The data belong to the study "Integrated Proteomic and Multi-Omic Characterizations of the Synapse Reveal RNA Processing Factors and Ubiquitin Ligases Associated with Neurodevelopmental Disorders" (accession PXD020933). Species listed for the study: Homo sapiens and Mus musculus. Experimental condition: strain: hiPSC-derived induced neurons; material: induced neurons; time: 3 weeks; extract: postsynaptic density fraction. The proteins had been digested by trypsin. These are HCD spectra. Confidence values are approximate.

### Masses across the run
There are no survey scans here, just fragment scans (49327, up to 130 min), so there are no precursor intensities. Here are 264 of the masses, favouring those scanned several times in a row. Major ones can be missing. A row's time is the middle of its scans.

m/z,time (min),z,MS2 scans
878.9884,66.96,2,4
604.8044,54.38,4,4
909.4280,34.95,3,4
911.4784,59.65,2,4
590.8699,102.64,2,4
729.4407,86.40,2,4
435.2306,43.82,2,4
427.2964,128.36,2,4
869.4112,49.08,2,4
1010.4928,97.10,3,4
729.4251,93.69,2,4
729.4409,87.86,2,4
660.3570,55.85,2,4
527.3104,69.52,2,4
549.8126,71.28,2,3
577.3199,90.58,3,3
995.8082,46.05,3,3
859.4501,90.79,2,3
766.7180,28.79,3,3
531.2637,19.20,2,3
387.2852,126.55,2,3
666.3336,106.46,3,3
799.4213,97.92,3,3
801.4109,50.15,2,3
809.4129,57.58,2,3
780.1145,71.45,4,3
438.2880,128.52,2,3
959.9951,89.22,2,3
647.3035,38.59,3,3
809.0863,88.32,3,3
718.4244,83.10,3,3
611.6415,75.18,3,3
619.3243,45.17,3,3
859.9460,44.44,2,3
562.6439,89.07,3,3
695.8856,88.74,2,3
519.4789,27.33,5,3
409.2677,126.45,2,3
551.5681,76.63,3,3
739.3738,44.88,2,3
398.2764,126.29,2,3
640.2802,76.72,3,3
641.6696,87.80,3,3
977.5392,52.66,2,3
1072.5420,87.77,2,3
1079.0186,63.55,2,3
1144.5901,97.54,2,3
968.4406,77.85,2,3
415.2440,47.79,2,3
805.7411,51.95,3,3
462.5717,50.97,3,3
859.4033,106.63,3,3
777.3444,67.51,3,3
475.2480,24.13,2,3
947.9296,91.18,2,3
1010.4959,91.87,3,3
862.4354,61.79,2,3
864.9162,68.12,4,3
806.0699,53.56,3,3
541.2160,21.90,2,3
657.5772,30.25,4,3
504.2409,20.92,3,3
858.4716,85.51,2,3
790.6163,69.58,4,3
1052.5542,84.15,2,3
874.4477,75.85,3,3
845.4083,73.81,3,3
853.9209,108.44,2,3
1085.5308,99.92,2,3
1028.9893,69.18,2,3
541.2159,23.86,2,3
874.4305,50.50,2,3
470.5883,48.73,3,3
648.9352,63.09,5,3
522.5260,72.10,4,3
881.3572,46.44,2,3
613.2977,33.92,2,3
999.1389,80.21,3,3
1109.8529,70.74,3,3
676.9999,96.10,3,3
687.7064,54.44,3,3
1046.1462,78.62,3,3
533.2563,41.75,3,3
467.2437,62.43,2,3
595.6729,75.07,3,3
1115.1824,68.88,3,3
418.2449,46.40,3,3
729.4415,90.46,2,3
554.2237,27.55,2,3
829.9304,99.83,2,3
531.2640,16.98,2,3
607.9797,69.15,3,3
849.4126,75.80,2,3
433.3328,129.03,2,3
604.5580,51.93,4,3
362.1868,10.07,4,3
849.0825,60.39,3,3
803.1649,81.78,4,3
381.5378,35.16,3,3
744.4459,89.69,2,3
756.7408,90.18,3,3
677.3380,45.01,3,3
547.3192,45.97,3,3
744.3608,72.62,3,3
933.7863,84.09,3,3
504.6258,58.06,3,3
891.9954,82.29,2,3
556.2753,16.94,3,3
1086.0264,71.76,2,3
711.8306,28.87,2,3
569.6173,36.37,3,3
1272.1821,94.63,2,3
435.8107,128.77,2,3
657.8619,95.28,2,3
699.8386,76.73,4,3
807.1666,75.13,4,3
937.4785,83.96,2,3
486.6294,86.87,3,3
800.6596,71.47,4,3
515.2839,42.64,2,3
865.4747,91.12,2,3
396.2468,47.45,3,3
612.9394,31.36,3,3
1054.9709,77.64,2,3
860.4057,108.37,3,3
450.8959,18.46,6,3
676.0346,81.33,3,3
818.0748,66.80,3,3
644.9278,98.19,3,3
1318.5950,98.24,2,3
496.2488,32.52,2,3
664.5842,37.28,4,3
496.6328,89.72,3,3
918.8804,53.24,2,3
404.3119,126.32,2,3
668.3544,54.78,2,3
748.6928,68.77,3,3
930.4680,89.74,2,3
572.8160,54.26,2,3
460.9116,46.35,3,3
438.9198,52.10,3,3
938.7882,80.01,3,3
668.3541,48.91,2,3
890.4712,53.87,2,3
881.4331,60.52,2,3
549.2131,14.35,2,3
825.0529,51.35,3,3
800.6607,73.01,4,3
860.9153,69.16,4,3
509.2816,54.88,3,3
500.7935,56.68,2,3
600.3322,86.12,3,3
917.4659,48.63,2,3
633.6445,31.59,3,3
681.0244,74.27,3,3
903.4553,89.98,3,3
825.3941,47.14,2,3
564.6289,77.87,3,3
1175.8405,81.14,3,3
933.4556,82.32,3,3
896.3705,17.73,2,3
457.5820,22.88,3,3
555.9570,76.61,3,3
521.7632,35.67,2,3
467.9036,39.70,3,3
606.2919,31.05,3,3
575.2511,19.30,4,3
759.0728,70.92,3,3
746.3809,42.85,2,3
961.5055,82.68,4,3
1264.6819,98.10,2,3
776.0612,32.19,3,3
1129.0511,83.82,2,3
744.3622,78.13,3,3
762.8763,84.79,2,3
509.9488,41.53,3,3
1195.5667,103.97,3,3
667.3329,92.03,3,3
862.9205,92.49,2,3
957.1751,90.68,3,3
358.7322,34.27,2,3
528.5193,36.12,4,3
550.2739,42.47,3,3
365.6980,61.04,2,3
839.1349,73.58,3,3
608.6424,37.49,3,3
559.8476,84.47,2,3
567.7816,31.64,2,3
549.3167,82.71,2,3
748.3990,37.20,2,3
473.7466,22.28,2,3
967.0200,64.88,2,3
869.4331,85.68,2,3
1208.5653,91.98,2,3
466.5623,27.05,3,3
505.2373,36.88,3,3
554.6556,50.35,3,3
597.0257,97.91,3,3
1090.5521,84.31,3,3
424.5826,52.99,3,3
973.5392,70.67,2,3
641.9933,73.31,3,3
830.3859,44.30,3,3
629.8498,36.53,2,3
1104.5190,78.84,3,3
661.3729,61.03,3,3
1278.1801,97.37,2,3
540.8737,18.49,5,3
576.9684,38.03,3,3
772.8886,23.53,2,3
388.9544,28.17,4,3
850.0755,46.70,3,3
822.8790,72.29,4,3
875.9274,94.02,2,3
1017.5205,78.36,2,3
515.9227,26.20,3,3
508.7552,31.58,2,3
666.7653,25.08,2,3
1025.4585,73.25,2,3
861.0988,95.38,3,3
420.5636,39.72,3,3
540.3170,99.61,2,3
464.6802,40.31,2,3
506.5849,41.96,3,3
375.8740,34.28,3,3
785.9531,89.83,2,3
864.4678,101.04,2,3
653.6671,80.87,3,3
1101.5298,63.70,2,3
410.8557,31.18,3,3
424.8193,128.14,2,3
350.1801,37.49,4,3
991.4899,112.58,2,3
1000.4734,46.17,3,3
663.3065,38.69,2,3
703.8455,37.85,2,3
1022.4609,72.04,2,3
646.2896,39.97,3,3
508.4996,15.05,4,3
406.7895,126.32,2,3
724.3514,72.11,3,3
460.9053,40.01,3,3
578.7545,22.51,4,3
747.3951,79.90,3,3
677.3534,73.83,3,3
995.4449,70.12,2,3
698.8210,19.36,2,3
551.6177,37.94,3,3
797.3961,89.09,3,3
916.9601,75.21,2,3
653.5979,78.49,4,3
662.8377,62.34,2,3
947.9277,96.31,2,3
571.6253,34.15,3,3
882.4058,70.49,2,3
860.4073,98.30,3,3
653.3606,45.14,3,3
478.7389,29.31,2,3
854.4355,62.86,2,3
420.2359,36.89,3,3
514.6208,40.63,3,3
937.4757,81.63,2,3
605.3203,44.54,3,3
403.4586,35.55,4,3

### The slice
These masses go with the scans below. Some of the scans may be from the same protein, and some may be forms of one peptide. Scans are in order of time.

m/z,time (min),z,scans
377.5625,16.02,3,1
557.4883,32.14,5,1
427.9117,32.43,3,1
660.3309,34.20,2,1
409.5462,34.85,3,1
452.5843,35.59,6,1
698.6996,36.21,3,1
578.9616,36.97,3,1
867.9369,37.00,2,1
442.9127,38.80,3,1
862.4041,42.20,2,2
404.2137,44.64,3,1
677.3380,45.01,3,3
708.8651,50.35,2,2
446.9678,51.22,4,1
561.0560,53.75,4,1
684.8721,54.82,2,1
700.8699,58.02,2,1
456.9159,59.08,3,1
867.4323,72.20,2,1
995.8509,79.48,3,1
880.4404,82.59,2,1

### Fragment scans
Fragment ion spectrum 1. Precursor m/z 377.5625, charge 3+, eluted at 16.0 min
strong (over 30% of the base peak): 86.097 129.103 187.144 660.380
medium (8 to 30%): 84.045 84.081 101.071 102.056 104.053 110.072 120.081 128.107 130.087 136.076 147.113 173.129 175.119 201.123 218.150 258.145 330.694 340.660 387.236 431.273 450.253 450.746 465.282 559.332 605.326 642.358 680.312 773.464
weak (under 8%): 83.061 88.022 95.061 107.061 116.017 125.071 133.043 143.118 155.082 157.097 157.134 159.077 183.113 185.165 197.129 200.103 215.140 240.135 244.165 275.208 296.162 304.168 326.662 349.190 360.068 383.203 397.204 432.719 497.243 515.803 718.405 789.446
Shortlist:
- VTGVITQGAKR as its M+1 isotope [90%]
- QIVRYINPK [5%]
The evidence is split between these peptides.
Fragment annotation (first sequence): 175.119 [y1] | 431.273 [y4] | 559.332 [y5] | 660.380 [y6] | 330.694 [y6(2+)] | 773.464 [y7] | 387.236 [y7(2+)] | 465.282 [y9(2+)] | 515.803 [y10(2+)] | 201.123 [b2] | 258.145 [b3] | 183.113 [b2-H2O] | 240.135 [b3-H2O] | 173.129 [a2] | 129.103 [int. GV-CO] | 157.097 [int. GV] | 159.077 [int. TG] | 187.144 [int. IT-CO] | 197.129 [int. IT-H2O] | 215.140 [int. IT] | 84.045 [imm Q-NH3] | 84.081 [imm K-NH3] | 86.097 [imm L/I] | 101.071 [imm Q]

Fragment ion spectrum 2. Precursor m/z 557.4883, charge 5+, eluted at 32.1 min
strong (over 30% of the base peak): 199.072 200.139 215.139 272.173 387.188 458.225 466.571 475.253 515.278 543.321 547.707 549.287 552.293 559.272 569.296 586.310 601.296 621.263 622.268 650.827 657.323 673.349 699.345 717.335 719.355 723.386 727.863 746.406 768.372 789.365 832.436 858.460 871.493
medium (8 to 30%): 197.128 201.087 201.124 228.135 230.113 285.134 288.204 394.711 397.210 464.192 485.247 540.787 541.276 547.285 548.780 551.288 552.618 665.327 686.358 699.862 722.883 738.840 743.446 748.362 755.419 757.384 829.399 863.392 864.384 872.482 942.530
Shortlist: no reliable match

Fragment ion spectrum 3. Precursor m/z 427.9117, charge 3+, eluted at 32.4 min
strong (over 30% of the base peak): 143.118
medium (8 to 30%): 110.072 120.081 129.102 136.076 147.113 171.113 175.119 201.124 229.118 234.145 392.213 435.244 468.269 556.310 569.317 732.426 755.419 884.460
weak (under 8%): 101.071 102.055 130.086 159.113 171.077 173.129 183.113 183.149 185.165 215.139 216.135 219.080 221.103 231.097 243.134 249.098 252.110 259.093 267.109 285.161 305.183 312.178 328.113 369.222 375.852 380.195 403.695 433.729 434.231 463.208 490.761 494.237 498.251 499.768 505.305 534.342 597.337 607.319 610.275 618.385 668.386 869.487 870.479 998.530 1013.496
Shortlist:
- AVIEHNLLSASK [99%]
Fragment annotation: 147.113 [y1] | 234.145 [y2] | 305.183 [y3] | 392.213 [y4] | 618.385 [y6] | 732.426 [y7] | 869.487 [y8] | 435.244 [y8(2+)] | 998.530 [y9] | 499.768 [y9(2+)] | 556.310 [y10(2+)] | 171.113 [b2] | 129.102 [y1-H2O] | 130.086 [y1-NH3] | 216.135 [y2-H2O] | 490.761 [y9-H2O(2+)] | 597.337 [y11-NH3(2+)] | 143.118 [a2] | 173.129 [int. LS-CO] | 183.113 [int. LS-H2O] | 201.124 [int. LS] | 215.139 [int. IE-CO] | 243.134 [int. IE] | 249.098 [int. EH-H2O] | 252.110 [int. HN] | 267.109 [int. EH] | 380.195 [int. IEH] | 494.237 [int. IEHN] | 102.055 [imm E] | 110.072 [imm H]
Probably co-isolated: GIVEESVTGVHR [z=3] - 175.119 [y1] | 312.178 [y2] | 468.269 [y4] | 569.317 [y5] | 668.386 [y6] | 755.419 [y7] | 884.460 [y8] | 1013.496 [y9]

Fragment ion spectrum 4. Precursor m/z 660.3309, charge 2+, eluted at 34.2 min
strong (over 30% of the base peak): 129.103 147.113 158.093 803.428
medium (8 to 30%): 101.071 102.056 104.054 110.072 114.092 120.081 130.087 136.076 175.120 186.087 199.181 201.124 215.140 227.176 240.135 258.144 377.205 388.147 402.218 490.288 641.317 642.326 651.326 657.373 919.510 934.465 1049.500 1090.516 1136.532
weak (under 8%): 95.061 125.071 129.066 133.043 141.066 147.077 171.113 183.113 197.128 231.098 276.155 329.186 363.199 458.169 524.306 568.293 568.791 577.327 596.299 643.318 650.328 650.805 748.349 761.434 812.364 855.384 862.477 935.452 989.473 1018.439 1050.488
Shortlist:
- C[+39.9949]EKGTTAVLTEK [75%]
Fragment annotation: 147.113 [y1] | 276.155 [y2] | 377.205 [y3] | 490.288 [y4] | 761.434 [y7] | 919.510 [y9] | 524.306 [y10(2+)] | 458.169 [b4] | 129.103 [y1-H2O] | 130.087 [y1-NH3] | 258.144 [y2-H2O] | 812.364 [b8-H2O] | 651.326 [p-H2O(2+)] | 102.056 [imm E]

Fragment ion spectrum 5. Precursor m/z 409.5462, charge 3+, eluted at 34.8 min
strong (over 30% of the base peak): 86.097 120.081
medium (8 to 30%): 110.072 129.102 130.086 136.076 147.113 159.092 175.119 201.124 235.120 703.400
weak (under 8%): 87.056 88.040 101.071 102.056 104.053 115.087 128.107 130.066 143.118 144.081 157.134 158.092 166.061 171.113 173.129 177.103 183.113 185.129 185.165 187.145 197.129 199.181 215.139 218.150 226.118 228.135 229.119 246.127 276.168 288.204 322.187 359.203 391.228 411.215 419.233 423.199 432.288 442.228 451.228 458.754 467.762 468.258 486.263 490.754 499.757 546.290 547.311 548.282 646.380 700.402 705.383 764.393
Shortlist:
- LDPHTLEVM[+15.9949]R [90%]
Fragment annotation: 175.119 [y1] | 764.393 [y6] | 451.228 [y7(2+)] | 499.757 [y8(2+)] | 229.119 [b2] | 158.092 [y1-NH3] | 486.263 [y4-CH4SO] | 700.402 [y6-CH4SO] | 419.233 [y7-CH4SO(2+)] | 442.228 [y7-H2O(2+)] | 467.762 [y8-CH4SO(2+)] | 490.754 [y8-H2O(2+)] | 201.124 [a2] | 86.097 [imm L/I] | 88.040 [imm D] | 102.056 [imm E] | 104.053 [imm M] | 110.072 [imm H]

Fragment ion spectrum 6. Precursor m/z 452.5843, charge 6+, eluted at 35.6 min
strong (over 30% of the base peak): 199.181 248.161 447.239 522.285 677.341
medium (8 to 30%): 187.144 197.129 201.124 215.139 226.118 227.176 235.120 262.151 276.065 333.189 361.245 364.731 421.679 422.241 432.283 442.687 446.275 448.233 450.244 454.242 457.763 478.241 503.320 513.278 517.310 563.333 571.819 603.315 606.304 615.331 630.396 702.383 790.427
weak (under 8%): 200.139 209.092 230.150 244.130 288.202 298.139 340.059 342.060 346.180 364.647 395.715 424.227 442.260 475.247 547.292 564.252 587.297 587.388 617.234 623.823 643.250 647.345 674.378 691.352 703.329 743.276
Shortlist:
- DKPHVNVGTIGHVDHGKTTLTAAITK [90%]
Fragment annotation: 248.161 [y2] | 361.245 [y3] | 432.283 [y4] | 503.320 [y5] | 244.130 [b2] | 478.241 [b4] | 691.352 [b6] | 346.180 [b6(2+)] | 790.427 [b7] | 395.715 [b7(2+)] | 424.227 [b8(2+)] | 230.150 [y2-H2O] | 226.118 [b2-H2O] | 522.285 [b10-H2O(2+)] | 450.244 [a4] | 448.233 [int. PHVN]

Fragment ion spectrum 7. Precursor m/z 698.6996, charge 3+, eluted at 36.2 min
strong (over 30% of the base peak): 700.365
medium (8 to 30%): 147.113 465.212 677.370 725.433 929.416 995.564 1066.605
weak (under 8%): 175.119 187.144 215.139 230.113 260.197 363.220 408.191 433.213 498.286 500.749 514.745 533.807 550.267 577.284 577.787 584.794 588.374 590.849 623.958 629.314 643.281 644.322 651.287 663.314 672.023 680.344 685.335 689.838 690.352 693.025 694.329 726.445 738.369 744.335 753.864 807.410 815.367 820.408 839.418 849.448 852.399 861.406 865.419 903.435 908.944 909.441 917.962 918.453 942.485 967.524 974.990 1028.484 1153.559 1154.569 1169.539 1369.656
Shortlist:
- IM[+15.9949]RPDDANVAGNVHGGTILK [99%]
Fragment annotation: 147.113 [y1] | 260.197 [y2] | 187.144 [y3(2+)] | 588.374 [y6] | 725.433 [y7] | 363.220 [y7(2+)] | 995.564 [y10] | 498.286 [y10(2+)] | 1066.605 [y11] | 533.807 [y11(2+)] | 629.314 [b5] | 744.335 [b6] | 815.367 [b7] | 408.191 [b7(2+)] | 929.416 [b8] | 465.212 [b8(2+)] | 1028.484 [b9] | 514.745 [b9(2+)] | 550.267 [b10(2+)] | 1369.656 [b13] | 685.335 [b13(2+)] | 753.864 [b14(2+)] | 861.406 [b17(2+)] | 865.419 [b8-CH4SO] | 852.399 [b17-H2O(2+)] | 908.944 [b18-H2O(2+)] | 909.441 [b18-NH3(2+)] | 677.370 [p-CH4SO(3+)] | 693.025 [p-NH3(3+)] | 215.139 [int. TI]

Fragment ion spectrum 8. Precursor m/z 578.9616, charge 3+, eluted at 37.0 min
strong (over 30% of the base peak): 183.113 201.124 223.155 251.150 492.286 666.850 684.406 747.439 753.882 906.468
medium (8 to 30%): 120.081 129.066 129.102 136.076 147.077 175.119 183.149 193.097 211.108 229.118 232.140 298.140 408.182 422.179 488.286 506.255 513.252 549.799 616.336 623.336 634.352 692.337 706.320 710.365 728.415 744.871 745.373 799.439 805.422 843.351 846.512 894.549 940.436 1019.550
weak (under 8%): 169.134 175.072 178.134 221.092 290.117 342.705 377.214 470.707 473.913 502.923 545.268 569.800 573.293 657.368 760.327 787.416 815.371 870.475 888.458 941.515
Shortlist:
- EVSSSFDHVIKETTR [99%]
Fragment annotation: 175.119 [y1] | 377.214 [y3] | 506.255 [y4] | 634.352 [y5] | 747.439 [y6] | 846.512 [y7] | 492.286 [y8(2+)] | 549.799 [y9(2+)] | 623.336 [y10(2+)] | 666.850 [y11(2+)] | 710.365 [y12(2+)] | 473.913 [y12(3+)] | 753.882 [y13(2+)] | 502.923 [y13(3+)] | 229.118 [b2] | 616.336 [y5-H2O] | 744.871 [y13-H2O(2+)] | 745.373 [y13-NH3(2+)] | 211.108 [b2-H2O] | 298.140 [b3-H2O] | 201.124 [a2] | 120.081 [imm F]

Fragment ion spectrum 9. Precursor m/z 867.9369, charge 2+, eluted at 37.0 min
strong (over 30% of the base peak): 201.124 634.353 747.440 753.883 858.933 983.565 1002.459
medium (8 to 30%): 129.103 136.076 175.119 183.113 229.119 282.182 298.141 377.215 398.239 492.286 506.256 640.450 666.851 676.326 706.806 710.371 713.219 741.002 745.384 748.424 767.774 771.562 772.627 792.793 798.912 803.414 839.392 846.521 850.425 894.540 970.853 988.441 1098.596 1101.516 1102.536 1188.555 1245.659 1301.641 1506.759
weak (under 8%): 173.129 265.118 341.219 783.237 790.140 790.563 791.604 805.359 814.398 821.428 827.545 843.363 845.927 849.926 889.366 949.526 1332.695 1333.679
Same neutral mass as scan 8, at another charge and at about the same time. Recurring here: that scan's y3, y4, y5, y6, y8(2+), y11(2+), y12(2+) and y13(2+).
Shortlist:
- EVSSSFDHVIKETTR [99%]
Fragment annotation: 175.119 [y1] | 377.215 [y3] | 506.256 [y4] | 634.353 [y5] | 747.440 [y6] | 983.565 [y8] | 492.286 [y8(2+)] | 1098.596 [y9] | 1245.659 [y10] | 1332.695 [y11] | 666.851 [y11(2+)] | 710.371 [y12(2+)] | 1506.759 [y13] | 753.883 [y13(2+)] | 803.414 [y14(2+)] | 229.119 [b2] | 889.366 [b8] | 988.441 [b9] | 1101.516 [b10] | 298.141 [b3-H2O] | 201.124 [a2] | 858.933 [p-H2O(2+)]

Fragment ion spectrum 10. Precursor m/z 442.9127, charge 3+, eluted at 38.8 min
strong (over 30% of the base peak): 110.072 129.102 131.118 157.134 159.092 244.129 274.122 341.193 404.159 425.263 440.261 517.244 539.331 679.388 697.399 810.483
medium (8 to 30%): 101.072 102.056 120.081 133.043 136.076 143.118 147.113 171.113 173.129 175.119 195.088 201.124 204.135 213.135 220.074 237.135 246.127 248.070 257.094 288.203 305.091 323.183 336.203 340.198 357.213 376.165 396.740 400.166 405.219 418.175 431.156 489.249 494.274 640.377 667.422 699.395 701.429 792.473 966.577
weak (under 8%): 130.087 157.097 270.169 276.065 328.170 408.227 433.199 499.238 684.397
Shortlist:
- LC[+57.0215]SGVLGTVVHGK [99%]
Fragment annotation: 147.113 [y1] | 204.135 [y2] | 341.193 [y3] | 440.261 [y4] | 539.331 [y5] | 270.169 [y5(2+)] | 640.377 [y6] | 697.399 [y7] | 810.483 [y8] | 966.577 [y10] | 405.219 [y12(3+)] | 274.122 [b2] | 418.175 [b4] | 517.244 [b5] | 129.102 [y1-H2O] | 130.087 [y1-NH3] | 323.183 [y3-H2O] | 679.388 [y7-H2O] | 340.198 [y7-H2O(2+)] | 792.473 [y8-H2O] | 396.740 [y8-H2O(2+)] | 400.166 [b4-H2O] | 499.238 [b5-H2O] | 246.127 [a2] | 489.249 [a5] | 143.118 [int. LG-CO] | 157.097 [int. GV] | 171.113 [int. LG] | 173.129 [int. TV-CO] | 195.088 [int. HG] | 201.124 [int. TV] | 220.074 [int. C[+57.0215]S-CO] | 237.135 [int. VH] | 244.129 [int. SGV] | 248.070 [int. C[+57.0215]S] | 305.091 [int. C[+57.0215]SG] | 336.203 [int. VVH] | 357.213 [int. SGVL] | 404.159 [int. C[+57.0215]SGV] | 110.072 [imm H] | 133.043 [imm C(cam)]

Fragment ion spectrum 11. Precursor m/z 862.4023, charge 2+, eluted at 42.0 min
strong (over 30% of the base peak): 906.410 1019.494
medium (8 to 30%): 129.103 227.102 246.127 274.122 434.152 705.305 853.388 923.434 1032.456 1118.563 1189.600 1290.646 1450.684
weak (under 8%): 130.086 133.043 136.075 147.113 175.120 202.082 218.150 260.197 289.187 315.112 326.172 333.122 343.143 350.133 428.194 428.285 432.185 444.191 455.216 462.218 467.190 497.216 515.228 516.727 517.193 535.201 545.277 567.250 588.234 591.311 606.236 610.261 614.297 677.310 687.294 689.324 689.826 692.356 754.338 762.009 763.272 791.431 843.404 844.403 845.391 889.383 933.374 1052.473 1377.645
Shortlist:
- C[+57.0215]IC[+57.0215]TAVIPAQSTC[+57.0215]SR [99%]
Fragment annotation: 175.120 [y1] | 610.261 [y5] | 906.410 [y8] | 1019.494 [y9] | 1118.563 [y10] | 1189.600 [y11] | 1290.646 [y12] | 1450.684 [y13] | 274.122 [b2] | 434.152 [b3] | 535.201 [b4] | 606.236 [b5] | 705.305 [b6] | 889.383 [y8-NH3] | 517.193 [b4-H2O] | 687.294 [b6-H2O] | 133.043 [a1] | 246.127 [a2] | 677.310 [a6] | 853.388 [p-H2O(2+)] | 315.112 [int. C[+57.0215]TA-H2O] | 333.122 [int. C[+57.0215]TA]

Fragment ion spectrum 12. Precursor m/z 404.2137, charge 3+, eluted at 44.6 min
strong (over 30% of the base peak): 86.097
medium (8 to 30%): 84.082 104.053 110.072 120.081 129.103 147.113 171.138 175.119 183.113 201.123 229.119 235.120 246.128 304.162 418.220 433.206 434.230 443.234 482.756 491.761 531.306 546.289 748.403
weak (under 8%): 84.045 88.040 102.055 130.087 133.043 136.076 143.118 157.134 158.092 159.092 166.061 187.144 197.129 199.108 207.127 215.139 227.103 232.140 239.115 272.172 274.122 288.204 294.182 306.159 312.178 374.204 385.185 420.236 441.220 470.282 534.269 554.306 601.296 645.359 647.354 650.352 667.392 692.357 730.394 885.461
Against scan 5, this peptide measures about 16.00 Da lighter. Recurring here: that scan's b2 and y1. Shifted by that mass, divided by the ion's charge: that scan's y6 to 748.403, y7(2+) to 443.234, y8(2+) to 491.761.
Shortlist:
- LDPHTLEVMR [99%]
Fragment annotation: 175.119 [y1] | 306.159 [y2] | 534.269 [y4] | 647.354 [y5] | 748.403 [y6] | 885.461 [y7] | 443.234 [y7(2+)] | 491.761 [y8(2+)] | 229.119 [b2] | 158.092 [y1-NH3] | 730.394 [y6-H2O] | 434.230 [y7-H2O(2+)] | 482.756 [y8-H2O(2+)] | 201.123 [a2] | 187.144 [int. TL-CO] | 197.129 [int. TL-H2O] | 215.139 [int. TL] | 235.120 [int. PH] | 239.115 [int. HT] | 84.045 [imm E-H2O] | 86.097 [imm L/I] | 88.040 [imm D] | 102.055 [imm E] | 104.053 [imm M] | 110.072 [imm H]

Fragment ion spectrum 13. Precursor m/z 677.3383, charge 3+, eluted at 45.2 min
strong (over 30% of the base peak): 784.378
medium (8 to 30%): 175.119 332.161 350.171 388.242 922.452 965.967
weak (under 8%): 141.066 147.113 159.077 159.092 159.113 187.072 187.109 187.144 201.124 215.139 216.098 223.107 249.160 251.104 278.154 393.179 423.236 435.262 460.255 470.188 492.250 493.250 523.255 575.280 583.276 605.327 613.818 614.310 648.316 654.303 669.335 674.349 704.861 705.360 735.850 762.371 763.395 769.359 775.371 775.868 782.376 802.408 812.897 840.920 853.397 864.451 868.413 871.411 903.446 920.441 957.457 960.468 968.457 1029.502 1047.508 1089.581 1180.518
Shortlist:
- VSYIPDEQIAQGPEN[+0.9840]GRR [99%]
Fragment annotation: 175.119 [y1] | 388.242 [y3] | 493.250 [y9(2+)] | 613.818 [y11(2+)] | 735.850 [y13(2+)] | 784.378 [y14(2+)] | 840.920 [y15(2+)] | 922.452 [y16(2+)] | 965.967 [y17(2+)] | 187.109 [b2] | 350.171 [b3] | 769.359 [y7-NH3] | 968.457 [y9-NH3] | 669.335 [y12-H2O(2+)] | 775.371 [y14-H2O(2+)] | 775.868 [y14-NH3(2+)] | 957.457 [y17-NH3(2+)] | 332.161 [b3-H2O] | 159.113 [a2] | 223.107 [int. SY-CO] | 251.104 [int. SY] | 470.188 [int. PDEQ] | 583.276 [int. PDEQI]

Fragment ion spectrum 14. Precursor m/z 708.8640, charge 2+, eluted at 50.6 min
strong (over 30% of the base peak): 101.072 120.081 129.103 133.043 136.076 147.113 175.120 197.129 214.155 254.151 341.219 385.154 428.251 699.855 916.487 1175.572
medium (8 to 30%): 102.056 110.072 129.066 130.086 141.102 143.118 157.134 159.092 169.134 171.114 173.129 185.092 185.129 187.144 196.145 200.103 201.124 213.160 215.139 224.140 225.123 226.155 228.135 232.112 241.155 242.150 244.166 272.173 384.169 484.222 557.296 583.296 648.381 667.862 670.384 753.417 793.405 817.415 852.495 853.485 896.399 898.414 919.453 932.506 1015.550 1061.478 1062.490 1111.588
Shortlist:
- QIC[+57.0215]VVM[+15.9949]LESPPK [99%]
Fragment annotation: 147.113 [y1] | 244.166 [y2] | 341.219 [y3] | 428.251 [y4] | 557.296 [y5] | 670.384 [y6] | 817.415 [y7] | 916.487 [y8] | 1015.550 [y9] | 1175.572 [y10] | 242.150 [b2] | 129.103 [y1-H2O] | 130.086 [y1-NH3] | 226.155 [y2-H2O] | 753.417 [y7-CH4SO] | 1111.588 [y10-CH4SO] | 224.140 [b2-H2O] | 225.123 [b2-NH3] | 384.169 [b3-H2O] | 385.154 [b3-NH3] | 484.222 [b4-NH3] | 583.296 [b5-NH3] | 101.072 [a1] | 214.155 [a2] | 699.855 [p-H2O(2+)] | 185.092 [int. SP] | 102.056 [imm E] | 133.043 [imm C(cam)]

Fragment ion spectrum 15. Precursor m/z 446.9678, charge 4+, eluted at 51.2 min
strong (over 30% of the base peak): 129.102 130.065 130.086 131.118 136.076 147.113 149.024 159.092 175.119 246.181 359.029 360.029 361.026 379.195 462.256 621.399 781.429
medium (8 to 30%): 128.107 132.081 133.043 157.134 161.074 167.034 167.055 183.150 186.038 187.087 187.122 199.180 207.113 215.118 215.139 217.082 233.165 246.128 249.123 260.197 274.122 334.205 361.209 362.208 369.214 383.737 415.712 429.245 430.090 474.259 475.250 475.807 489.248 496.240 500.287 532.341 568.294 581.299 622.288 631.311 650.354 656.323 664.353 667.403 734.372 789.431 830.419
Shortlist:
- GMKDRLEFWC[+57.0215]TDVK [99%]
Fragment annotation: 147.113 [y1] | 246.181 [y2] | 361.209 [y3] | 462.256 [y4] | 622.288 [y5] | 830.419 [b7] | 415.712 [b7(2+)] | 489.248 [b8(2+)] | 129.102 [y1-H2O] | 130.086 [y1-NH3] | 161.074 [a2] | 133.043 [imm C(cam)] | 159.092 [imm W]

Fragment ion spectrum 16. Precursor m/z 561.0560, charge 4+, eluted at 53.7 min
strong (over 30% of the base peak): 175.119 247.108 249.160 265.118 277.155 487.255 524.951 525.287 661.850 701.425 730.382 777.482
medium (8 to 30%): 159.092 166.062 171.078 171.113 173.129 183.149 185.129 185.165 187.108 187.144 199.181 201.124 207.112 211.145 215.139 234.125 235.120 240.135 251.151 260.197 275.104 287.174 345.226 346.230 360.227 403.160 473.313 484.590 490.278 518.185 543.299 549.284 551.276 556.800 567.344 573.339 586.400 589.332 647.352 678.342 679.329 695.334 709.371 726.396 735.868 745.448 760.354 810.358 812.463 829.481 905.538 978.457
Shortlist: no confident match

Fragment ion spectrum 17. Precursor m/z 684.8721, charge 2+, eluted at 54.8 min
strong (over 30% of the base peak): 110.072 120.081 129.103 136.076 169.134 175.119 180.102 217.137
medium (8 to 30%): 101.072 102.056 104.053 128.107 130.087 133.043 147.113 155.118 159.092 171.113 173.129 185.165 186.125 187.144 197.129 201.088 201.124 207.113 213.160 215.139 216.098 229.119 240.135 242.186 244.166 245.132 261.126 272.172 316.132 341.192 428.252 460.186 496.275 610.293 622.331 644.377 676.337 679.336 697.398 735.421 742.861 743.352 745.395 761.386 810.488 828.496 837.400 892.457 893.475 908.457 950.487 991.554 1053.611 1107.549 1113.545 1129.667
Against scan 10, this peptide measures about 42.01 Da heavier. The peaks in common include that scan's y1, y3, y7 and y8. Moved by the same mass: scan 10's b2 to 316.132, b4 to 460.186.
Shortlist:
- [+42.0106]-LC[+57.0215]SGVLGTVVHGK [90%]
Fragment annotation: 147.113 [y1] | 341.192 [y3] | 697.398 [y7] | 810.488 [y8] | 1053.611 [y11] | 316.132 [b2] | 460.186 [b4] | 129.103 [y1-H2O] | 130.087 [y1-NH3] | 186.125 [y2-H2O] | 128.107 [a1] | 110.072 [imm H] | 133.043 [imm C(cam)]

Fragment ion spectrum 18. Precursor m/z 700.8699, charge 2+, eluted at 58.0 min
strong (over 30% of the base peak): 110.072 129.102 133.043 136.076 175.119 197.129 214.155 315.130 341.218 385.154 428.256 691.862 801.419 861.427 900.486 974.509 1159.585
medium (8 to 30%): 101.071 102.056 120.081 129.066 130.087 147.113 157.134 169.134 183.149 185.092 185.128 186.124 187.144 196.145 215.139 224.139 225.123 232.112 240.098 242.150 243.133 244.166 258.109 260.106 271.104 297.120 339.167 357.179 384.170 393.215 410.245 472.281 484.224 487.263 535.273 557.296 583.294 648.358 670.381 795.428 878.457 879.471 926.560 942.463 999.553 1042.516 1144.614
Relative to scan 14, this peptide measures about 15.99 Da lighter. Recurring here: that scan's b2, y1, y2, y3, y5 and y6. Moved by the same mass: that scan's y7 to 801.419, y8 to 900.486, y9 to 999.553, y10 to 1159.585.
Shortlist:
- QIC[+57.0215]VVMLESPPK [99%]
Fragment annotation: 147.113 [y1] | 244.166 [y2] | 341.218 [y3] | 557.296 [y5] | 670.381 [y6] | 801.419 [y7] | 900.486 [y8] | 999.553 [y9] | 1159.585 [y10] | 242.150 [b2] | 129.102 [y1-H2O] | 130.087 [y1-NH3] | 224.139 [b2-H2O] | 225.123 [b2-NH3] | 384.170 [b3-H2O] | 385.154 [b3-NH3] | 484.224 [b4-NH3] | 583.294 [b5-NH3] | 1042.516 [b9-H2O] | 101.071 [a1] | 214.155 [a2] | 691.862 [p-H2O(2+)] | 185.092 [int. SP] | 215.139 [int. LE-CO] | 232.112 [int. C[+57.0215]V-CO] | 243.133 [int. LE] | 260.106 [int. C[+57.0215]V] | 102.056 [imm E] | 133.043 [imm C(cam)]

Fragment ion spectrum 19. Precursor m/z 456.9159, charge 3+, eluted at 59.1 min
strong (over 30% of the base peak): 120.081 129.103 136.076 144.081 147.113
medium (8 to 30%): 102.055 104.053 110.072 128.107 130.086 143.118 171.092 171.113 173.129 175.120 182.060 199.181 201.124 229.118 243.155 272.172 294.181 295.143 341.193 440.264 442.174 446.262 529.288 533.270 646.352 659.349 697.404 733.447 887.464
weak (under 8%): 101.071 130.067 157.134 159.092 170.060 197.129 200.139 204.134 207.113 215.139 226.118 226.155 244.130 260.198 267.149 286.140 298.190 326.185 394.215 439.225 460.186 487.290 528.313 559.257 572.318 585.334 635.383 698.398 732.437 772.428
Same neutral mass as scan 17, at another charge, but 4 min later. The peaks in common include scan 17's b4, y1, y3 and y7.
Shortlist:
- [+42.0106]-LC[+57.0215]SGVLGTVVHGK [90%]
Fragment annotation: 147.113 [y1] | 204.134 [y2] | 341.193 [y3] | 440.264 [y4] | 697.404 [y7] | 460.186 [b4] | 559.257 [b5] | 129.103 [y1-H2O] | 130.086 [y1-NH3] | 442.174 [b4-H2O] | 128.107 [a1] | 110.072 [imm H]

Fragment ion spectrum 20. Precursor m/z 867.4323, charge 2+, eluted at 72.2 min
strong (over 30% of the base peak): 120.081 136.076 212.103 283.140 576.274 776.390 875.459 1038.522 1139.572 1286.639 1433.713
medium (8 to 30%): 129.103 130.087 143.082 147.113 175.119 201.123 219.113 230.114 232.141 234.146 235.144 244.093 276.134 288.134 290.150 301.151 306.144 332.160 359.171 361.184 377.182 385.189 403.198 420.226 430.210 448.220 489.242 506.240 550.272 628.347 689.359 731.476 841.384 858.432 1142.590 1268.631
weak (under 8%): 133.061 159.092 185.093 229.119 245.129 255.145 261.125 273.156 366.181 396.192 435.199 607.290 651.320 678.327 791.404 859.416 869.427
Shortlist:
- AASAFFTYVSLSQEGR [99%]
Fragment annotation: 175.119 [y1] | 232.141 [y2] | 361.184 [y3] | 489.242 [y4] | 576.274 [y5] | 689.359 [y6] | 776.390 [y7] | 875.459 [y8] | 1038.522 [y9] | 1139.572 [y10] | 1286.639 [y11] | 1433.713 [y12] | 143.082 [b2] | 230.114 [b3] | 301.151 [b4] | 448.220 [b5] | 1268.631 [y11-H2O] | 212.103 [b3-H2O] | 283.140 [b4-H2O] | 430.210 [b5-H2O] | 678.327 [b7-H2O] | 841.384 [b8-H2O] | 273.156 [a4] | 420.226 [a5] | 858.432 [p-H2O(2+)] | 201.123 [int. SL] | 219.113 [int. AF] | 288.134 [int. SAF-H2O] | 306.144 [int. SAF] | 366.181 [int. AFF] | 377.182 [int. ASAF] | 396.192 [int. FFT] | 120.081 [imm F] | 136.076 [imm Y]

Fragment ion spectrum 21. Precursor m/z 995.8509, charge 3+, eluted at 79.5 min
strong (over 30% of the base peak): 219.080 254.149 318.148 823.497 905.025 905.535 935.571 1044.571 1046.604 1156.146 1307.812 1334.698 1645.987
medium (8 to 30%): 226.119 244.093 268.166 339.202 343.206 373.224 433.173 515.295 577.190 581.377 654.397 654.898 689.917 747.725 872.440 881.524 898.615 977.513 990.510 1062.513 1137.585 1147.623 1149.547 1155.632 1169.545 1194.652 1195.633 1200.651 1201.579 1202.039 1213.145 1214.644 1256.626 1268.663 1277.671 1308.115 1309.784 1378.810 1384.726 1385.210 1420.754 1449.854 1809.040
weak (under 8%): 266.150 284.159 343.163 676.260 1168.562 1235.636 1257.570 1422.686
Shortlist:
- M[+15.9949]AVDQDW[+31.9898]PSVYPVAAPFKPSAVPLPVR [90%]
Fragment annotation: 581.377 [y5] | 935.571 [y9] | 654.397 [y12(2+)] | 1378.810 [y13] | 689.917 [y13(2+)] | 1449.854 [y14] | 1645.987 [y16] | 823.497 [y16(2+)] | 1809.040 [y17] | 905.025 [y17(2+)] | 1046.604 [y20(2+)] | 1155.632 [y21(2+)] | 1213.145 [y22(2+)] | 1334.698 [y24(2+)] | 219.080 [b2] | 318.148 [b3] | 433.173 [b4] | 676.260 [b6] | 1268.663 [y23-NH3(2+)] | 254.149 [b3-CH4SO] | 244.093 [int. DQ] | 266.150 [int. PSV-H2O] | 268.166 [int. PVA] | 284.159 [int. PSV] | 339.202 [int. PVAA] | 343.163 [int. VDQ] | 373.224 [int. PFK] | 577.190 [int. DQDW[+31.9898]] | 654.898 [y12(2+)+i] | 905.535 [y17(2+)+i]

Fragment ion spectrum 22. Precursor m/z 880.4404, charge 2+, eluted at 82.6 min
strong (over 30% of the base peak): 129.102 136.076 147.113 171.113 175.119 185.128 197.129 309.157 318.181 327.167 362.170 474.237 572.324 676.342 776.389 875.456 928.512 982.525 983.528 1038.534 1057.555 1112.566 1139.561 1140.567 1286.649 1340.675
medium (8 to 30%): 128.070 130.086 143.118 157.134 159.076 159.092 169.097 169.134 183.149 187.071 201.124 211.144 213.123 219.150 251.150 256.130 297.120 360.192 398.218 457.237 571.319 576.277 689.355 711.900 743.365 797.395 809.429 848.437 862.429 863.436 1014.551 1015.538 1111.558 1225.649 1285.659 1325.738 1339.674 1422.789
Relative to scan 20, this peptide measures about 26.02 Da heavier. Shared peaks include scan 20's y1, y5, y6, y7, y8, y9, y10 and y11. Moved by the same mass: scan 20's b2 to 169.097, b3 to 256.130, b4 to 327.167, b5 to 474.237.
Shortlist:
- [+26.0157]-AASAFFTYVSLSQEGR [85%]
Fragment annotation: 175.119 [y1] | 576.277 [y5] | 689.355 [y6] | 776.389 [y7] | 875.456 [y8] | 1038.534 [y9] | 1139.561 [y10] | 1286.649 [y11] | 169.097 [b2] | 256.130 [b3] | 327.167 [b4] | 474.237 [b5] | 309.157 [b4-H2O] | 136.076 [imm Y] | 1140.567 [y10+i]

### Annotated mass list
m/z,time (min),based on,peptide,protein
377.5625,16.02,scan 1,VTGVITQGAKR as its M+1 isotope,-
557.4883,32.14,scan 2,unknown,-
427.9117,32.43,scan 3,AVIEHNLLSASK,COPS4
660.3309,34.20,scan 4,C[+39.9949]EKGTTAVLTEK (uncertain),"PSMB7, if the peptide is right"
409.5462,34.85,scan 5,LDPHTLEVM[+15.9949]R,OLFM2
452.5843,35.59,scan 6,DKPHVNVGTIGHVDHGKTTLTAAITK,TUFM
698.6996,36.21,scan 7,IM[+15.9949]RPDDANVAGNVHGGTILK,ACOT7
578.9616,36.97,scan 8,EVSSSFDHVIKETTR,MTCH2
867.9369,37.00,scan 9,EVSSSFDHVIKETTR,MTCH2
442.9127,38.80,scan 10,LC[+57.0215]SGVLGTVVHGK,MTCH2
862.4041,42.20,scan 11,C[+57.0215]IC[+57.0215]TAVIPAQSTC[+57.0215]SR,OLFM2
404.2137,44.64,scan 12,LDPHTLEVMR,OLFM2
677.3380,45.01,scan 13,VSYIPDEQIAQGPEN[+0.9840]GRR,IGF2BP1
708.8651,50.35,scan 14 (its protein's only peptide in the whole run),QIC[+57.0215]VVM[+15.9949]LESPPK,Pcbp2 (or a close relative) (rests on one peptide)
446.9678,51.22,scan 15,GMKDRLEFWC[+57.0215]TDVK,PSMD13
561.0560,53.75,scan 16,unknown,-
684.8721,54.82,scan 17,[+42.0106]-LC[+57.0215]SGVLGTVVHGK,MTCH2
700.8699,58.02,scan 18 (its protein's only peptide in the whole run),QIC[+57.0215]VVMLESPPK,Pcbp2 (or a close relative) (rests on one peptide)
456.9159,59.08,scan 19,[+42.0106]-LC[+57.0215]SGVLGTVVHGK,MTCH2
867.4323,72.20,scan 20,AASAFFTYVSLSQEGR,ACOT7
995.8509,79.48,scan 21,M[+15.9949]AVDQDW[+31.9898]PSVYPVAAPFKPSAVPLPVR,MRPS35
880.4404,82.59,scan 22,[+26.0157]-AASAFFTYVSLSQEGR,ACOT7

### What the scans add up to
- Scans 5, 11 and 12: 2 peptides of Noelin-2 (OLFM2, O95897). These scans cover residues 44-58 and 350-359 of its 454 residues.
- Scans 7, 20 and 22: 2 peptides of Cytosolic acyl coenzyme A thioester hydrolase (ACOT7, O00154). These scans cover residues 59-78 and 325-340 of its 380 residues.
- Scans 8, 9, 10, 17 and 19: 2 peptides of Mitochondrial carrier homolog 2 (MTCH2, Q9Y6C9). These scans cover residues 78-90 and 112-126 of its 303 residues.